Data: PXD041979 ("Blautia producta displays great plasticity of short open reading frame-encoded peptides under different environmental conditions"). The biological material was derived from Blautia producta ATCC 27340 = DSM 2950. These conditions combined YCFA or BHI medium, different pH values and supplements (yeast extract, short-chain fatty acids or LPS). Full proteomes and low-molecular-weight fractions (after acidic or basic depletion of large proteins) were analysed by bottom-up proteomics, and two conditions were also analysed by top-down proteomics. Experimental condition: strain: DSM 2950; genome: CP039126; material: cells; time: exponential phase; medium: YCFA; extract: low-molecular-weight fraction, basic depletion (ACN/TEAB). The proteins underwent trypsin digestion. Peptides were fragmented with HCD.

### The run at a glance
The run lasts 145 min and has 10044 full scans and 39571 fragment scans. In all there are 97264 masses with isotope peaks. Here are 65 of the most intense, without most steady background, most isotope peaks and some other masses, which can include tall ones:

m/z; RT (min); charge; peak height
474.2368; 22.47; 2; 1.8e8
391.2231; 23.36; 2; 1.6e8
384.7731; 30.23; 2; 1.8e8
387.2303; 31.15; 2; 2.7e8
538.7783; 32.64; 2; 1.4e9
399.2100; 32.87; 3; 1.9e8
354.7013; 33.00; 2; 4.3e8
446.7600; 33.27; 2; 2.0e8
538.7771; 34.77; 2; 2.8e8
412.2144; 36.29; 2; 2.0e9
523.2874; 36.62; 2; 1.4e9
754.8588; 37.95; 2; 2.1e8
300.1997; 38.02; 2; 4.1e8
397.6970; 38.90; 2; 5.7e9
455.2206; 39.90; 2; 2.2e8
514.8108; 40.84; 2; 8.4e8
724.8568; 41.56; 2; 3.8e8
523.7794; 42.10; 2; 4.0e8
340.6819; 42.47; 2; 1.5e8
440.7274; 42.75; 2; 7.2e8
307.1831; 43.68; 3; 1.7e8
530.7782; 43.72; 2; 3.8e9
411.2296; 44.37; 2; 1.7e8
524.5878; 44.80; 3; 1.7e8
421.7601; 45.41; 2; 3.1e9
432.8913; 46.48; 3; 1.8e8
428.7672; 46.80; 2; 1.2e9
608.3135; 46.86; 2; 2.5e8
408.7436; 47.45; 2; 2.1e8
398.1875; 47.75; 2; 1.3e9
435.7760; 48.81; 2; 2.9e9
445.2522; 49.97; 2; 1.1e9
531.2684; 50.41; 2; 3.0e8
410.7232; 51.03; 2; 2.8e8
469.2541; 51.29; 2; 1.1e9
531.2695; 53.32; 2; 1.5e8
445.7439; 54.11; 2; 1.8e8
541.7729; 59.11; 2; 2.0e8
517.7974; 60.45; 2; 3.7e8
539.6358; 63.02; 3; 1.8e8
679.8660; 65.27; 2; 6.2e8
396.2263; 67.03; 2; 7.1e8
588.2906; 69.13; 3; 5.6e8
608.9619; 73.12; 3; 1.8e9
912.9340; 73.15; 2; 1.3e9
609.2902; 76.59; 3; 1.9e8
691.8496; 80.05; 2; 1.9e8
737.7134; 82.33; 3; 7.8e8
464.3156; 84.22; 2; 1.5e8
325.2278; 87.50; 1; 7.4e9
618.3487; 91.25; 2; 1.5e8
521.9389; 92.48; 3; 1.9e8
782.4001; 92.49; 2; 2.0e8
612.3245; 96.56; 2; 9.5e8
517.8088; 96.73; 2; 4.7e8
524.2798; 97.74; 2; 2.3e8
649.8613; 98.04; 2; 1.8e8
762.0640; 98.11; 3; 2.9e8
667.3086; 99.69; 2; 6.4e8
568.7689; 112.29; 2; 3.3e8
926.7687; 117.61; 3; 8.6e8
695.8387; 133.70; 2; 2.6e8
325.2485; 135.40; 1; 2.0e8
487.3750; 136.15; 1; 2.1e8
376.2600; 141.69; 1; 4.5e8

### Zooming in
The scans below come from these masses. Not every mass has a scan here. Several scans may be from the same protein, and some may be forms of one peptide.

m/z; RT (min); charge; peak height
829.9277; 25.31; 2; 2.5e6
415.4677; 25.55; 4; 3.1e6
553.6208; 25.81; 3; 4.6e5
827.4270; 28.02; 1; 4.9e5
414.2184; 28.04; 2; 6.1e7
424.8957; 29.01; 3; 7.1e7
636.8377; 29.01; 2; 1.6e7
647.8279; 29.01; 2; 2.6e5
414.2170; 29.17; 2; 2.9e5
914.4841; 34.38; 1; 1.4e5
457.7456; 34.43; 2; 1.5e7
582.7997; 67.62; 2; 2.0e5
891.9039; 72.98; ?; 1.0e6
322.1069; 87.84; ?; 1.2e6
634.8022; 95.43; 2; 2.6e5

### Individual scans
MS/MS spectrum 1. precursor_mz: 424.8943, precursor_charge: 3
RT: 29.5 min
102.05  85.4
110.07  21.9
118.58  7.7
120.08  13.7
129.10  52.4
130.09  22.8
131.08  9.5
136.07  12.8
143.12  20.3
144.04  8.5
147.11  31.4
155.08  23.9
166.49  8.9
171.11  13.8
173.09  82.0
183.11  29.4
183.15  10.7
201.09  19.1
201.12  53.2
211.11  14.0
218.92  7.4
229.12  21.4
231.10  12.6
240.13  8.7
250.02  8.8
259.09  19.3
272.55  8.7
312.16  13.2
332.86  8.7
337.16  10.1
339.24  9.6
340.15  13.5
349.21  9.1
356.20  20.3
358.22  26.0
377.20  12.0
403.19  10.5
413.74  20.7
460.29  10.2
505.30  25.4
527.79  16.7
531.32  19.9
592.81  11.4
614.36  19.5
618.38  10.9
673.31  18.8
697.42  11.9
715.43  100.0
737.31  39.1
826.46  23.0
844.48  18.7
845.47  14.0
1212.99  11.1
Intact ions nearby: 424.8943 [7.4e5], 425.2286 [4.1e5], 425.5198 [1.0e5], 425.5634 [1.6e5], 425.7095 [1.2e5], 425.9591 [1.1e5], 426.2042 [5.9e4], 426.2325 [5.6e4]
Plausible peptides:
  AEEVEPLKTEK (high)
Marked peaks: [(102.05, "Imm-E"), (129.10, "y(1)-H2O"), (130.09, "y(1)-NH3"), (147.11, "y(1)"), (173.09, "a(2)"), (201.09, "b(2)"), (349.21, "y(6)-H2O++"), (358.22, "y(6)++"), (377.20, "y(3)"), (413.74, "y(7)-H2O++"), (505.30, "y(4)"), (527.79, "y(9)-H2O++"), (618.38, "y(5)"), (697.42, "y(6)-H2O"), (715.43, "y(6)"), (826.46, "y(7)-H2O"), (844.48, "y(7)")]

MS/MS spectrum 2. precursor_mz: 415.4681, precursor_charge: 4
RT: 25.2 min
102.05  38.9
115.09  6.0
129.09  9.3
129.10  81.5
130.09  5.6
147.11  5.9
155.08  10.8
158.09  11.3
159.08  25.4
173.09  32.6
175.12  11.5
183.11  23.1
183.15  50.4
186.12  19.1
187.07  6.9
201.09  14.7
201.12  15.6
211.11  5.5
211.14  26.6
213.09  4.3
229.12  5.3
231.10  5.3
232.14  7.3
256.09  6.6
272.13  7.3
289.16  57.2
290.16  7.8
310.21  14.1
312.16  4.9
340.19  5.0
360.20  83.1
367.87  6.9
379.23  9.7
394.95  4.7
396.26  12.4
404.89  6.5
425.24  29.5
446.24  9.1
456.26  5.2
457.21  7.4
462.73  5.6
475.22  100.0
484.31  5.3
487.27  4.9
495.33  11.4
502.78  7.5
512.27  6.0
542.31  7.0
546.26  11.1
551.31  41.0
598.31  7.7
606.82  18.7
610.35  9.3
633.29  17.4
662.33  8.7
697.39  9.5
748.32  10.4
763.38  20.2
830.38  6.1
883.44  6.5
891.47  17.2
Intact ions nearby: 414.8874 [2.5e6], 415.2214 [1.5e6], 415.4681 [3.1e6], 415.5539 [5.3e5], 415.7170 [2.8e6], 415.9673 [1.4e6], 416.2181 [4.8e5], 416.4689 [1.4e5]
Compared with scan 1, the neutral mass is about 386.18 Da heavier. Shared peaks include that scan's b(2) and y(1). Moved by the same mass, divided by the ion's charge: scan 1's y(3) to 763.38 (y(6) here), y(4) to 891.47 (y(7) here), y(6)++ to 551.31 (y(9)++ here).
Plausible peptides:
  AEEVEPLKTEKEEK (high)
Marked peaks: [(102.05, "Imm-E"), (129.10, "y(1)-H2O"), (130.09, "y(1)-NH3"), (147.11, "y(1)"), (173.09, "a(2)"), (201.09, "b(2)"), (367.87, "y(9)+++"), (446.24, "y(7)++"), (502.78, "y(8)++"), (542.31, "y(9)-H2O++"), (551.31, "y(9)++"), (606.82, "y(10)-H2O++"), (662.33, "y(5)"), (763.38, "y(6)"), (891.47, "y(7)")]

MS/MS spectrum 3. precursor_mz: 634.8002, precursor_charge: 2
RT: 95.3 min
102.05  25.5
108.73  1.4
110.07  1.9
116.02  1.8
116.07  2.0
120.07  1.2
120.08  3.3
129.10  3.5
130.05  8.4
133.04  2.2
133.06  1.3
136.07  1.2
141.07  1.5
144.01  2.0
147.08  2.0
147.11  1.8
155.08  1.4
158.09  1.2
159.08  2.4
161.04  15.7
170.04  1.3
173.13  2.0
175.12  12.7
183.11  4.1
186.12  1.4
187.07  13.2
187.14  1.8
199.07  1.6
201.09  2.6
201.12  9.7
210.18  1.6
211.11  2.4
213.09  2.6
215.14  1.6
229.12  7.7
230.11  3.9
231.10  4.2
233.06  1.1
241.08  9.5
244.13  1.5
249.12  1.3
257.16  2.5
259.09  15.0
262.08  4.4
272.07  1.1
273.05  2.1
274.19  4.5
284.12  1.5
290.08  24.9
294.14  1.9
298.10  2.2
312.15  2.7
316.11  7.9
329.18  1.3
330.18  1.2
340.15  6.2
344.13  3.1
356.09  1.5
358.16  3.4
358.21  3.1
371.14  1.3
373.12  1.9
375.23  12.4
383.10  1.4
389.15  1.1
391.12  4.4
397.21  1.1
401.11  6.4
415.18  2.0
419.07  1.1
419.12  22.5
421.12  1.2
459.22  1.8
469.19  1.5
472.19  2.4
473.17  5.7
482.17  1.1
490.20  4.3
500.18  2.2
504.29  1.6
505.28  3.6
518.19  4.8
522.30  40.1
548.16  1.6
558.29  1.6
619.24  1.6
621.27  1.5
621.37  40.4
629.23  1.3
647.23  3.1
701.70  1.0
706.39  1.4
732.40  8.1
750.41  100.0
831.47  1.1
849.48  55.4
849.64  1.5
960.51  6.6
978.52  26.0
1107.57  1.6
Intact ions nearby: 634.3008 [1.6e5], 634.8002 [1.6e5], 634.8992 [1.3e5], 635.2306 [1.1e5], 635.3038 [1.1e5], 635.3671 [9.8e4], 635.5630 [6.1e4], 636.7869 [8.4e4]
Plausible peptides:
  CGEEVEVFTVR with an M+1 precursor (fairly high)
Marked peaks: [(102.05, "Imm-E"), (120.08, "Imm-F"), (133.04, "a(2)"), (158.09, "y(1)-NH3"), (159.08, "internal GE-CO"), (161.04, "b(2)"), (173.13, "internal TV-CO"), (175.12, "y(1)"), (183.11, "internal TV-H2O"), (187.07, "internal GE"), (201.12, "internal TV"), (211.11, "internal EV-H2O"), (229.12, "internal EV"), (231.10, "internal EE-CO"), (241.08, "internal EE-H2O"), (249.12, "internal FT"), (257.16, "y(2)-NH3"), (259.09, "internal EE"), (262.08, "a(3)"), (272.07, "b(3)-H2O"), (274.19, "y(2)"), (290.08, "b(3)"), (298.10, "internal GEE-H2O"), (316.11, "internal GEE"), (340.15, "internal EEV-H2O"), (358.16, "internal EEV"), (358.21, "y(3)-NH3"), (375.23, "y(3)"), (391.12, "a(4)"), (401.11, "b(4)-H2O"), (415.18, "internal GEEV"), (419.12, "b(4)"), (490.20, "a(5)"), (500.18, "b(5)-H2O"), (504.29, "y(4)-H2O"), (505.28, "y(4)-NH3"), (518.19, "b(5)"), (522.30, "y(4)"), (619.24, "a(6)"), (621.37, "y(5)"), (629.23, "b(6)-H2O"), (647.23, "b(6)"), (732.40, "y(6)-H2O"), (750.41, "y(6)"), (831.47, "y(7)-H2O"), (849.48, "y(7)"), (960.51, "y(8)-H2O"), (978.52, "y(8)"), (1107.57, "y(9)")]

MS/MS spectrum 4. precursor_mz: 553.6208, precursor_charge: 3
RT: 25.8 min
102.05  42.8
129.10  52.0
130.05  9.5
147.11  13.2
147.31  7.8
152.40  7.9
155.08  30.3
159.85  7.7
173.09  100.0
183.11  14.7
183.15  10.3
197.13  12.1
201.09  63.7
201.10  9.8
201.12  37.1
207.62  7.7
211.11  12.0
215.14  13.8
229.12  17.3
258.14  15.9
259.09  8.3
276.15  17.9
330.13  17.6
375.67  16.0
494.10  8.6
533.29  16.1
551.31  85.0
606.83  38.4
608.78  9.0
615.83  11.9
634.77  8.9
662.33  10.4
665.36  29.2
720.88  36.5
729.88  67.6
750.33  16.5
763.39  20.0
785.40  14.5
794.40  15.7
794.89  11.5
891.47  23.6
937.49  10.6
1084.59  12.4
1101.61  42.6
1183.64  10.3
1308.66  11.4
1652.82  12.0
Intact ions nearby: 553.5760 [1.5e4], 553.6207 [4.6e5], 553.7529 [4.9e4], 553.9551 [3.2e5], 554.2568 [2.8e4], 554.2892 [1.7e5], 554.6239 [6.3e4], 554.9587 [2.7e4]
Same neutral mass as scan 2, in a different charge state. The peaks in common include that scan's b(2), y(1), y(5), y(6), y(7) and y(9)++.
Plausible peptides:
  AEEVEPLKTEKEEK (high)
Marked peaks: [(102.05, "Imm-E"), (129.10, "y(1)-H2O"), (147.11, "y(1)"), (173.09, "a(2)"), (201.09, "b(2)"), (201.12, "internal EV-CO"), (211.11, "internal EV-H2O"), (229.12, "internal EV"), (258.14, "y(2)-H2O"), (259.09, "internal EE"), (276.15, "y(2)"), (330.13, "b(3)"), (533.29, "y(4)"), (551.31, "y(9)++"), (606.83, "y(10)-H2O++"), (615.83, "y(10)++"), (662.33, "y(5)"), (665.36, "y(11)++"), (720.88, "y(12)-H2O++"), (729.88, "y(12)++"), (763.39, "y(6)"), (785.40, "y(13)-H2O++"), (794.40, "y(13)++"), (891.47, "y(7)"), (1084.59, "y(9)-NH3"), (1101.61, "y(9)")]

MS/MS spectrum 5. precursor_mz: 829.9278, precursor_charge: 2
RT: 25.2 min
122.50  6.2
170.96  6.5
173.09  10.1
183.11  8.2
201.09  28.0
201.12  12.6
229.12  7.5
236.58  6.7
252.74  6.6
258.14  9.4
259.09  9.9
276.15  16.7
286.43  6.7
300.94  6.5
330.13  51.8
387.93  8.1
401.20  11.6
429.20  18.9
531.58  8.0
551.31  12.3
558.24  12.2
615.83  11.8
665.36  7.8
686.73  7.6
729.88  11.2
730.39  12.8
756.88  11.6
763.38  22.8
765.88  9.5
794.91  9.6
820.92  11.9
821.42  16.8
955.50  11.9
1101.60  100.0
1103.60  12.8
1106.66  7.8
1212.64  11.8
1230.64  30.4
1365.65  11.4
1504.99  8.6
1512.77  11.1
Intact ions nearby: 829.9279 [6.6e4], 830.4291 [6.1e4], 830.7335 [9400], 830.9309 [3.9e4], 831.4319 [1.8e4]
Same neutral mass as scan 4, in a different charge state. The peaks in common include scan 4's b(3), y(2), y(6), y(9), y(9)++, y(10)++, y(11)++ and y(12)++.
Plausible peptides:
  AEEVEPLKTEKEEK (high)
Marked peaks: [(173.09, "a(2)"), (201.09, "b(2)"), (201.12, "internal EV-CO"), (229.12, "internal EV"), (258.14, "y(2)-H2O"), (259.09, "internal EE"), (276.15, "y(2)"), (330.13, "b(3)"), (401.20, "a(4)"), (429.20, "b(4)"), (551.31, "y(9)++"), (558.24, "b(5)"), (615.83, "y(10)++"), (665.36, "y(11)++"), (729.88, "y(12)++"), (730.39, "y(12)++ iso1"), (756.88, "b(13)++"), (763.38, "y(6)"), (820.92, "precursor-H2O++"), (821.42, "precursor-NH3++"), (1101.60, "y(9)"), (1212.64, "y(10)-H2O"), (1230.64, "y(10)"), (1512.77, "b(13)")]

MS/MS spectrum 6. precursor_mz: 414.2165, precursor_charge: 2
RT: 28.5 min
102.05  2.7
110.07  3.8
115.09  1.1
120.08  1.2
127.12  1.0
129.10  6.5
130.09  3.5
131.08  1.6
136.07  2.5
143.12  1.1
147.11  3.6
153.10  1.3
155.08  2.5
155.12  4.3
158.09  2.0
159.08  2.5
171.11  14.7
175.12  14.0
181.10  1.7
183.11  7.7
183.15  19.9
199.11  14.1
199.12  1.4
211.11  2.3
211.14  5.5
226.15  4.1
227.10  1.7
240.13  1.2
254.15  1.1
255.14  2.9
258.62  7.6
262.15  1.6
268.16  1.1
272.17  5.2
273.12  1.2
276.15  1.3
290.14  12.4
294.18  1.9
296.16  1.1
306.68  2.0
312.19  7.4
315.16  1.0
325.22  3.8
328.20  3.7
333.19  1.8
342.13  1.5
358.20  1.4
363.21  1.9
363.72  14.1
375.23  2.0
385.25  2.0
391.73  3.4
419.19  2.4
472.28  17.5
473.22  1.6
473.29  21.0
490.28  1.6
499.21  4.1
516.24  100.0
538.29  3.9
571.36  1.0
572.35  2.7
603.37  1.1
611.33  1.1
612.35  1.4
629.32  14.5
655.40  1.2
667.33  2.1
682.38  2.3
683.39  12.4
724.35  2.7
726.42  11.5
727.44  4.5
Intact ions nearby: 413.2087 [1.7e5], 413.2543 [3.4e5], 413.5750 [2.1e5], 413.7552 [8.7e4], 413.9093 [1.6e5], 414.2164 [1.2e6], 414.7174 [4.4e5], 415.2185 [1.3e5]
Plausible peptides:
  TPIPEDR (high)
Marked peaks: [(102.05, "Imm-E"), (158.09, "y(1)-NH3"), (171.11, "a(2)"), (175.12, "y(1)"), (181.10, "b(2)-H2O"), (183.15, "internal PI-CO"), (199.11, "b(2)"), (211.14, "internal PI"), (227.10, "internal PE"), (258.62, "y(4)++"), (273.12, "y(2)-NH3"), (290.14, "y(2)"), (294.18, "b(3)-H2O"), (312.19, "b(3)"), (315.16, "y(5)++"), (342.13, "internal PED"), (419.19, "y(3)"), (499.21, "y(4)-NH3"), (516.24, "y(4)"), (629.32, "y(5)")]

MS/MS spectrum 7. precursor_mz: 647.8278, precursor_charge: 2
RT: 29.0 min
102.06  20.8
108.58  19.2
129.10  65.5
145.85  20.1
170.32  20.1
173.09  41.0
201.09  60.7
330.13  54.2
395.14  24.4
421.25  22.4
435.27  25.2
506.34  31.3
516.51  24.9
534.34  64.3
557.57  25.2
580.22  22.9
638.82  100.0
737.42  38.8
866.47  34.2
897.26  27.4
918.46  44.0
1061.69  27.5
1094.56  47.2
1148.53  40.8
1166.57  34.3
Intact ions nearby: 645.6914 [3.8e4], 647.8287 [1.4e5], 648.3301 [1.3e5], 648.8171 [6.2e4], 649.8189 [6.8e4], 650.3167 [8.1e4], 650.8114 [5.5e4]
Plausible peptides:
  AEEVEPLKTEK + a sodium ion in place of a proton (+21.982 Da) (site open) (fairly high)
Marked peaks: [(102.06, "Imm-E"), (129.10, "y(1)-H2O"), (173.09, "a(2)"), (201.09, "b(2)"), (330.13, "b(3)"), (580.22, "b(5)"), (638.82, "precursor-H2O++"), (866.47, "y(7)"), (918.46, "b(8)"), (1094.56, "y(9)"), (1148.53, "b(10)")]

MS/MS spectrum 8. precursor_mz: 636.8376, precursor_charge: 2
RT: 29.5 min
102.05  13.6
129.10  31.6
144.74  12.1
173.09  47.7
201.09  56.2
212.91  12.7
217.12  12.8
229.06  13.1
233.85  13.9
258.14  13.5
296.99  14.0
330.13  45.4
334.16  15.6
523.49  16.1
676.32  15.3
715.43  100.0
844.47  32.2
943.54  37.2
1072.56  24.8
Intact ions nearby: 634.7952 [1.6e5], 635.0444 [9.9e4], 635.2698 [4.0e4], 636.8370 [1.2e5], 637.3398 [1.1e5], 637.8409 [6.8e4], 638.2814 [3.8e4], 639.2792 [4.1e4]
Same neutral mass as scan 1, at another charge and at about the same time. The peaks in common include that scan's b(2), y(6) and y(7).
Plausible peptides:
  AEEVEPLKTEK (fairly high)
Marked peaks: [(102.05, "Imm-E"), (129.10, "y(1)-H2O"), (173.09, "a(2)"), (201.09, "b(2)"), (258.14, "y(2)-H2O"), (330.13, "b(3)"), (715.43, "y(6)"), (844.47, "y(7)"), (943.54, "y(8)")]

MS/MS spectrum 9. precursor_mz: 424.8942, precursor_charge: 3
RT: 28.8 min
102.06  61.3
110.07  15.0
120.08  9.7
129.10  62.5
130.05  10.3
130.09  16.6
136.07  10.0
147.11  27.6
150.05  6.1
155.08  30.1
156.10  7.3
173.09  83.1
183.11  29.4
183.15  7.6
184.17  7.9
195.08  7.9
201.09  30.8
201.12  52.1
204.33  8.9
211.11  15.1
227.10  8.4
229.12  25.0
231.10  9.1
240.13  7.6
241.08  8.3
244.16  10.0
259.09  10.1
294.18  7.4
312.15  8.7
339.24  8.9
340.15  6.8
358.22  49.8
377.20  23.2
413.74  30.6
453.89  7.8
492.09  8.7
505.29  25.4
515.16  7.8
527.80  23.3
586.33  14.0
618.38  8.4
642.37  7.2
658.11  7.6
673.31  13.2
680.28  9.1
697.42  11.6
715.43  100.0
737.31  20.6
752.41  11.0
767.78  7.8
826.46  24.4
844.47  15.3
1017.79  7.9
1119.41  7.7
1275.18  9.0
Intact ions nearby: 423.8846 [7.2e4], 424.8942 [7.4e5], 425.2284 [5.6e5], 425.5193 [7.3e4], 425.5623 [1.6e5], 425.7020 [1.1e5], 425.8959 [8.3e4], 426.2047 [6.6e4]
The same neutral mass as scan 8, at another charge. The peaks in common include scan 8's b(2), y(6) and y(7).
Plausible peptides:
  AEEVEPLKTEK (high)
Marked peaks: [(102.06, "Imm-E"), (129.10, "y(1)-H2O"), (130.09, "y(1)-NH3"), (147.11, "y(1)"), (173.09, "a(2)"), (201.09, "b(2)"), (201.12, "internal EV-CO"), (211.11, "internal EV-H2O"), (227.10, "internal EP"), (229.12, "internal EV"), (231.10, "internal TE"), (241.08, "internal EE-H2O"), (259.09, "internal EE"), (339.24, "internal PLK"), (358.22, "y(6)++"), (377.20, "y(3)"), (413.74, "y(7)-H2O++"), (505.29, "y(4)"), (527.80, "y(9)-H2O++"), (618.38, "y(5)"), (697.42, "y(6)-H2O"), (715.43, "y(6)"), (826.46, "y(7)-H2O"), (844.47, "y(7)")]

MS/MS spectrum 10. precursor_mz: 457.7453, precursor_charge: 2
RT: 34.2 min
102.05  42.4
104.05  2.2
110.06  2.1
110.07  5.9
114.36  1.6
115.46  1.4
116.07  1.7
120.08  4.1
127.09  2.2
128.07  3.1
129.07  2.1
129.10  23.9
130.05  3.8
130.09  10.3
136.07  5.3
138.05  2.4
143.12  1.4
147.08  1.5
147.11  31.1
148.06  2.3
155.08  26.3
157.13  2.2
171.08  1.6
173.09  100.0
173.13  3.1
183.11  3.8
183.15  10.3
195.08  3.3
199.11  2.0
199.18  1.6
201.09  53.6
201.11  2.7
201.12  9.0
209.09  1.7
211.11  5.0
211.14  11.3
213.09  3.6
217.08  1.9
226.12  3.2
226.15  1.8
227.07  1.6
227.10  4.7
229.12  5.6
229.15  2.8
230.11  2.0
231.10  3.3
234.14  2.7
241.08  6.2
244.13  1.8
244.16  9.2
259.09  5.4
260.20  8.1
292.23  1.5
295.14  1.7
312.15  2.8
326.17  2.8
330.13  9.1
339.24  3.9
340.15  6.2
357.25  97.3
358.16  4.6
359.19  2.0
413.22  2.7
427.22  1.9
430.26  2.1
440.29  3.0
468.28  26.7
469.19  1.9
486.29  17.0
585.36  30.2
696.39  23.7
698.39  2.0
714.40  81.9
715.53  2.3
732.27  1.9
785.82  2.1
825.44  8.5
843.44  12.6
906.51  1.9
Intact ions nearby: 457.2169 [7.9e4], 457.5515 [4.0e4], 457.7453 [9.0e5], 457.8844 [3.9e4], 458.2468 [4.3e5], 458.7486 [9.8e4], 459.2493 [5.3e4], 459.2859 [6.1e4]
Compared with scan 8, this peptide measures about 358.18 Da lighter. Shared peaks include that scan's b(2) and b(3). Shifted by that mass: that scan's y(6) to 357.25 (y(3) here), y(7) to 486.29 (y(4) here), y(8) to 585.36 (y(5) here).
Plausible peptides:
  AEEVEPLK (high)
Marked peaks: [(102.05, "Imm-E"), (129.10, "y(1)-H2O"), (130.09, "y(1)-NH3"), (147.11, "y(1)"), (173.09, "a(2)"), (183.15, "internal PL-CO"), (199.11, "internal EP-CO"), (201.09, "b(2)"), (201.12, "internal EV-CO"), (209.09, "internal EP-H2O"), (211.11, "internal EV-H2O"), (211.14, "internal PL"), (227.10, "internal EP"), (229.12, "internal EV"), (231.10, "internal EE-CO"), (241.08, "internal EE-H2O"), (259.09, "internal EE"), (260.20, "y(2)"), (326.17, "internal VEP"), (330.13, "b(3)"), (339.24, "y(3)-H2O"), (340.15, "internal EEV-H2O"), (357.25, "y(3)"), (358.16, "internal EEV"), (413.22, "y(7)-H2O++"), (468.28, "y(4)-H2O"), (486.29, "y(4)"), (585.36, "y(5)"), (696.39, "y(6)-H2O"), (714.40, "y(6)"), (825.44, "y(7)-H2O"), (843.44, "y(7)")]

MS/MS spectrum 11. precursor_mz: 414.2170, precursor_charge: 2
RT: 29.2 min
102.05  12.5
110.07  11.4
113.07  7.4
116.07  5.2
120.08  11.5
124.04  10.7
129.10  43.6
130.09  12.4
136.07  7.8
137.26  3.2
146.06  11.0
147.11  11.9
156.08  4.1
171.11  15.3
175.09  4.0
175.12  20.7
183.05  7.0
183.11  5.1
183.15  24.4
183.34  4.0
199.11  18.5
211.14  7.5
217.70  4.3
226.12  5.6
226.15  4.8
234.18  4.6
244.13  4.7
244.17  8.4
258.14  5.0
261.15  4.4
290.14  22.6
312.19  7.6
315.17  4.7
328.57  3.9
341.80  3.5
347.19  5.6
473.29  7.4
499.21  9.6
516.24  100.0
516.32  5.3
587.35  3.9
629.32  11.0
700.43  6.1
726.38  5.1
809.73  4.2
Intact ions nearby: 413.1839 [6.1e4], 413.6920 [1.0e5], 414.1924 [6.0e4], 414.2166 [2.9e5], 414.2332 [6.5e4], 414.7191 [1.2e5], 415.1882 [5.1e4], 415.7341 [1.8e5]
The same precursor as scan 6. Recurring here: scan 6's b(2), b(3), y(1), y(2), y(4), y(5) and y(5)++.
Plausible peptides:
  TPIPEDR (high)
Marked peaks: [(102.05, "Imm-E"), (171.11, "a(2)"), (175.12, "y(1)"), (183.15, "internal PI-CO"), (199.11, "b(2)"), (211.14, "internal PI"), (290.14, "y(2)"), (312.19, "b(3)"), (315.17, "y(5)++"), (499.21, "y(4)-NH3"), (516.24, "y(4)"), (629.32, "y(5)"), (726.38, "y(6)")]

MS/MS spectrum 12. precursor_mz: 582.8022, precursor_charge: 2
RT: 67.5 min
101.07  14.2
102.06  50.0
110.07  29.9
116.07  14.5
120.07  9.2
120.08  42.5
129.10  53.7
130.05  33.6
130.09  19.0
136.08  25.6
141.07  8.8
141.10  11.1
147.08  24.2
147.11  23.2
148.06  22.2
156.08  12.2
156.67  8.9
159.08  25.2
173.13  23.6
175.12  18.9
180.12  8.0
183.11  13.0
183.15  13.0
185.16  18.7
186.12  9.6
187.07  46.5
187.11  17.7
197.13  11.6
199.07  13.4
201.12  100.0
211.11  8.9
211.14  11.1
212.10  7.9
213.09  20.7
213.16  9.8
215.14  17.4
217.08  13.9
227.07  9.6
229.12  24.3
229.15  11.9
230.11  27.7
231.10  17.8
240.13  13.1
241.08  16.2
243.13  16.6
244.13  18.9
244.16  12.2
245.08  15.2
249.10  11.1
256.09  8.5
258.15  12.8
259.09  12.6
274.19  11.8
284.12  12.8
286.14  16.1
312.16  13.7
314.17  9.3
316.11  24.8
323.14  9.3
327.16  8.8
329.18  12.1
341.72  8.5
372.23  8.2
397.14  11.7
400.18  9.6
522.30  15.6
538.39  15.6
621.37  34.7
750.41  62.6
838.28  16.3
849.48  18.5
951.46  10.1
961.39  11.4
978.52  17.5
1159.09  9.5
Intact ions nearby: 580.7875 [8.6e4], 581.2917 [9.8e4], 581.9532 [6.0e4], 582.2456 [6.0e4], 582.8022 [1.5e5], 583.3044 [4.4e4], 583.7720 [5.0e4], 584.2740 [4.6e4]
Plausible peptides:
  GEEVEVFTVR (fairly high)
Marked peaks: [(102.06, "Imm-E"), (120.08, "Imm-F"), (159.08, "a(2)"), (175.12, "y(1)"), (187.07, "b(2)"), (274.19, "y(2)"), (316.11, "b(3)"), (522.30, "y(4)"), (621.37, "y(5)"), (750.41, "y(6)"), (849.48, "y(7)"), (978.52, "y(8)")]

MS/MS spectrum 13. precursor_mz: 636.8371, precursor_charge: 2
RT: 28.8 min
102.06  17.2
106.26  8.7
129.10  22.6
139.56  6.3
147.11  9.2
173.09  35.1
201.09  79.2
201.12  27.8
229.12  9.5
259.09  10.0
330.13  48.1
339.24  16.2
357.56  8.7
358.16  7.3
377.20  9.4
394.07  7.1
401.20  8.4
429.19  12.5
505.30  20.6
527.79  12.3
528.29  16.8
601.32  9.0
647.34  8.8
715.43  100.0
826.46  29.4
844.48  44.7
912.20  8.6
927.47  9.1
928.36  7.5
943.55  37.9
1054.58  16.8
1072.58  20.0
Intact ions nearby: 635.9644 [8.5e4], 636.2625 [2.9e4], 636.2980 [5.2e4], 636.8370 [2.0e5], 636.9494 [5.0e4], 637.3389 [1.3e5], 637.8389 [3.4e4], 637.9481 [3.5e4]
Same precursor as scan 8. Shared peaks include that scan's b(2), b(3), y(6), y(7) and y(8).
Plausible peptides:
  AEEVEPLKTEK (high)
Marked peaks: [(102.06, "Imm-E"), (129.10, "y(1)-H2O"), (147.11, "y(1)"), (173.09, "a(2)"), (201.09, "b(2)"), (201.12, "internal EV-CO"), (229.12, "internal EV"), (259.09, "internal EE"), (330.13, "b(3)"), (339.24, "internal PLK"), (358.16, "internal EEV"), (377.20, "y(3)"), (401.20, "a(4)"), (429.19, "b(4)"), (505.30, "y(4)"), (527.79, "y(9)-H2O++"), (528.29, "y(9)-NH3++"), (601.32, "y(10)++"), (715.43, "y(6)"), (826.46, "y(7)-H2O"), (844.48, "y(7)"), (943.55, "y(8)"), (1054.58, "y(9)-H2O"), (1072.58, "y(9)")]

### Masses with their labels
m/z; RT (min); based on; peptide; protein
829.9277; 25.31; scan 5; AEEVEPLKTEKEEK; Uncharacterized protein (A0ABX6JFN6)
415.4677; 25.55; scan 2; AEEVEPLKTEKEEK; Uncharacterized protein (A0ABX6JFN6)
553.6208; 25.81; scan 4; AEEVEPLKTEKEEK; Uncharacterized protein (A0ABX6JFN6)
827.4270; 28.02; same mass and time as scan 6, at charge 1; TPIPEDR; Uncharacterized protein (A0ABX6JFN6)
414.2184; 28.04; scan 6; TPIPEDR; Uncharacterized protein (A0ABX6JFN6)
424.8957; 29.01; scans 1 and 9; AEEVEPLKTEK; Uncharacterized protein (A0ABX6JFN6)
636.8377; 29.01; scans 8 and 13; AEEVEPLKTEK; Uncharacterized protein (A0ABX6JFN6)
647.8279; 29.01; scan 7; AEEVEPLKTEK + a sodium ion in place of a proton (+21.982 Da) (site open); Uncharacterized protein (A0ABX6JFN6)
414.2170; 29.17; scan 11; TPIPEDR; Uncharacterized protein (A0ABX6JFN6)
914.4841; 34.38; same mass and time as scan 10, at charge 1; AEEVEPLK; Uncharacterized protein (A0ABX6JFN6)
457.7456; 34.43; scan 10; AEEVEPLK; Uncharacterized protein (A0ABX6JFN6)
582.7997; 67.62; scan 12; GEEVEVFTVR; Uncharacterized protein (A0ABX6JFN6)
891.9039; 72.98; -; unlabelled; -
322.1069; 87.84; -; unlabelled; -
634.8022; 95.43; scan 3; CGEEVEVFTVR with an M+1 precursor; Uncharacterized protein (A0ABX6JFN6)

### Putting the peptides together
- Scans 1, 2, 3, 4, 5, 6, 7, 8, 9, 10, 11, 12 and 13: 6 peptides of Uncharacterized protein (GXM18_27665, A0ABX6JFN6). These scans cover residues 13-19, 24-34 and 51-64 of its 64 residues.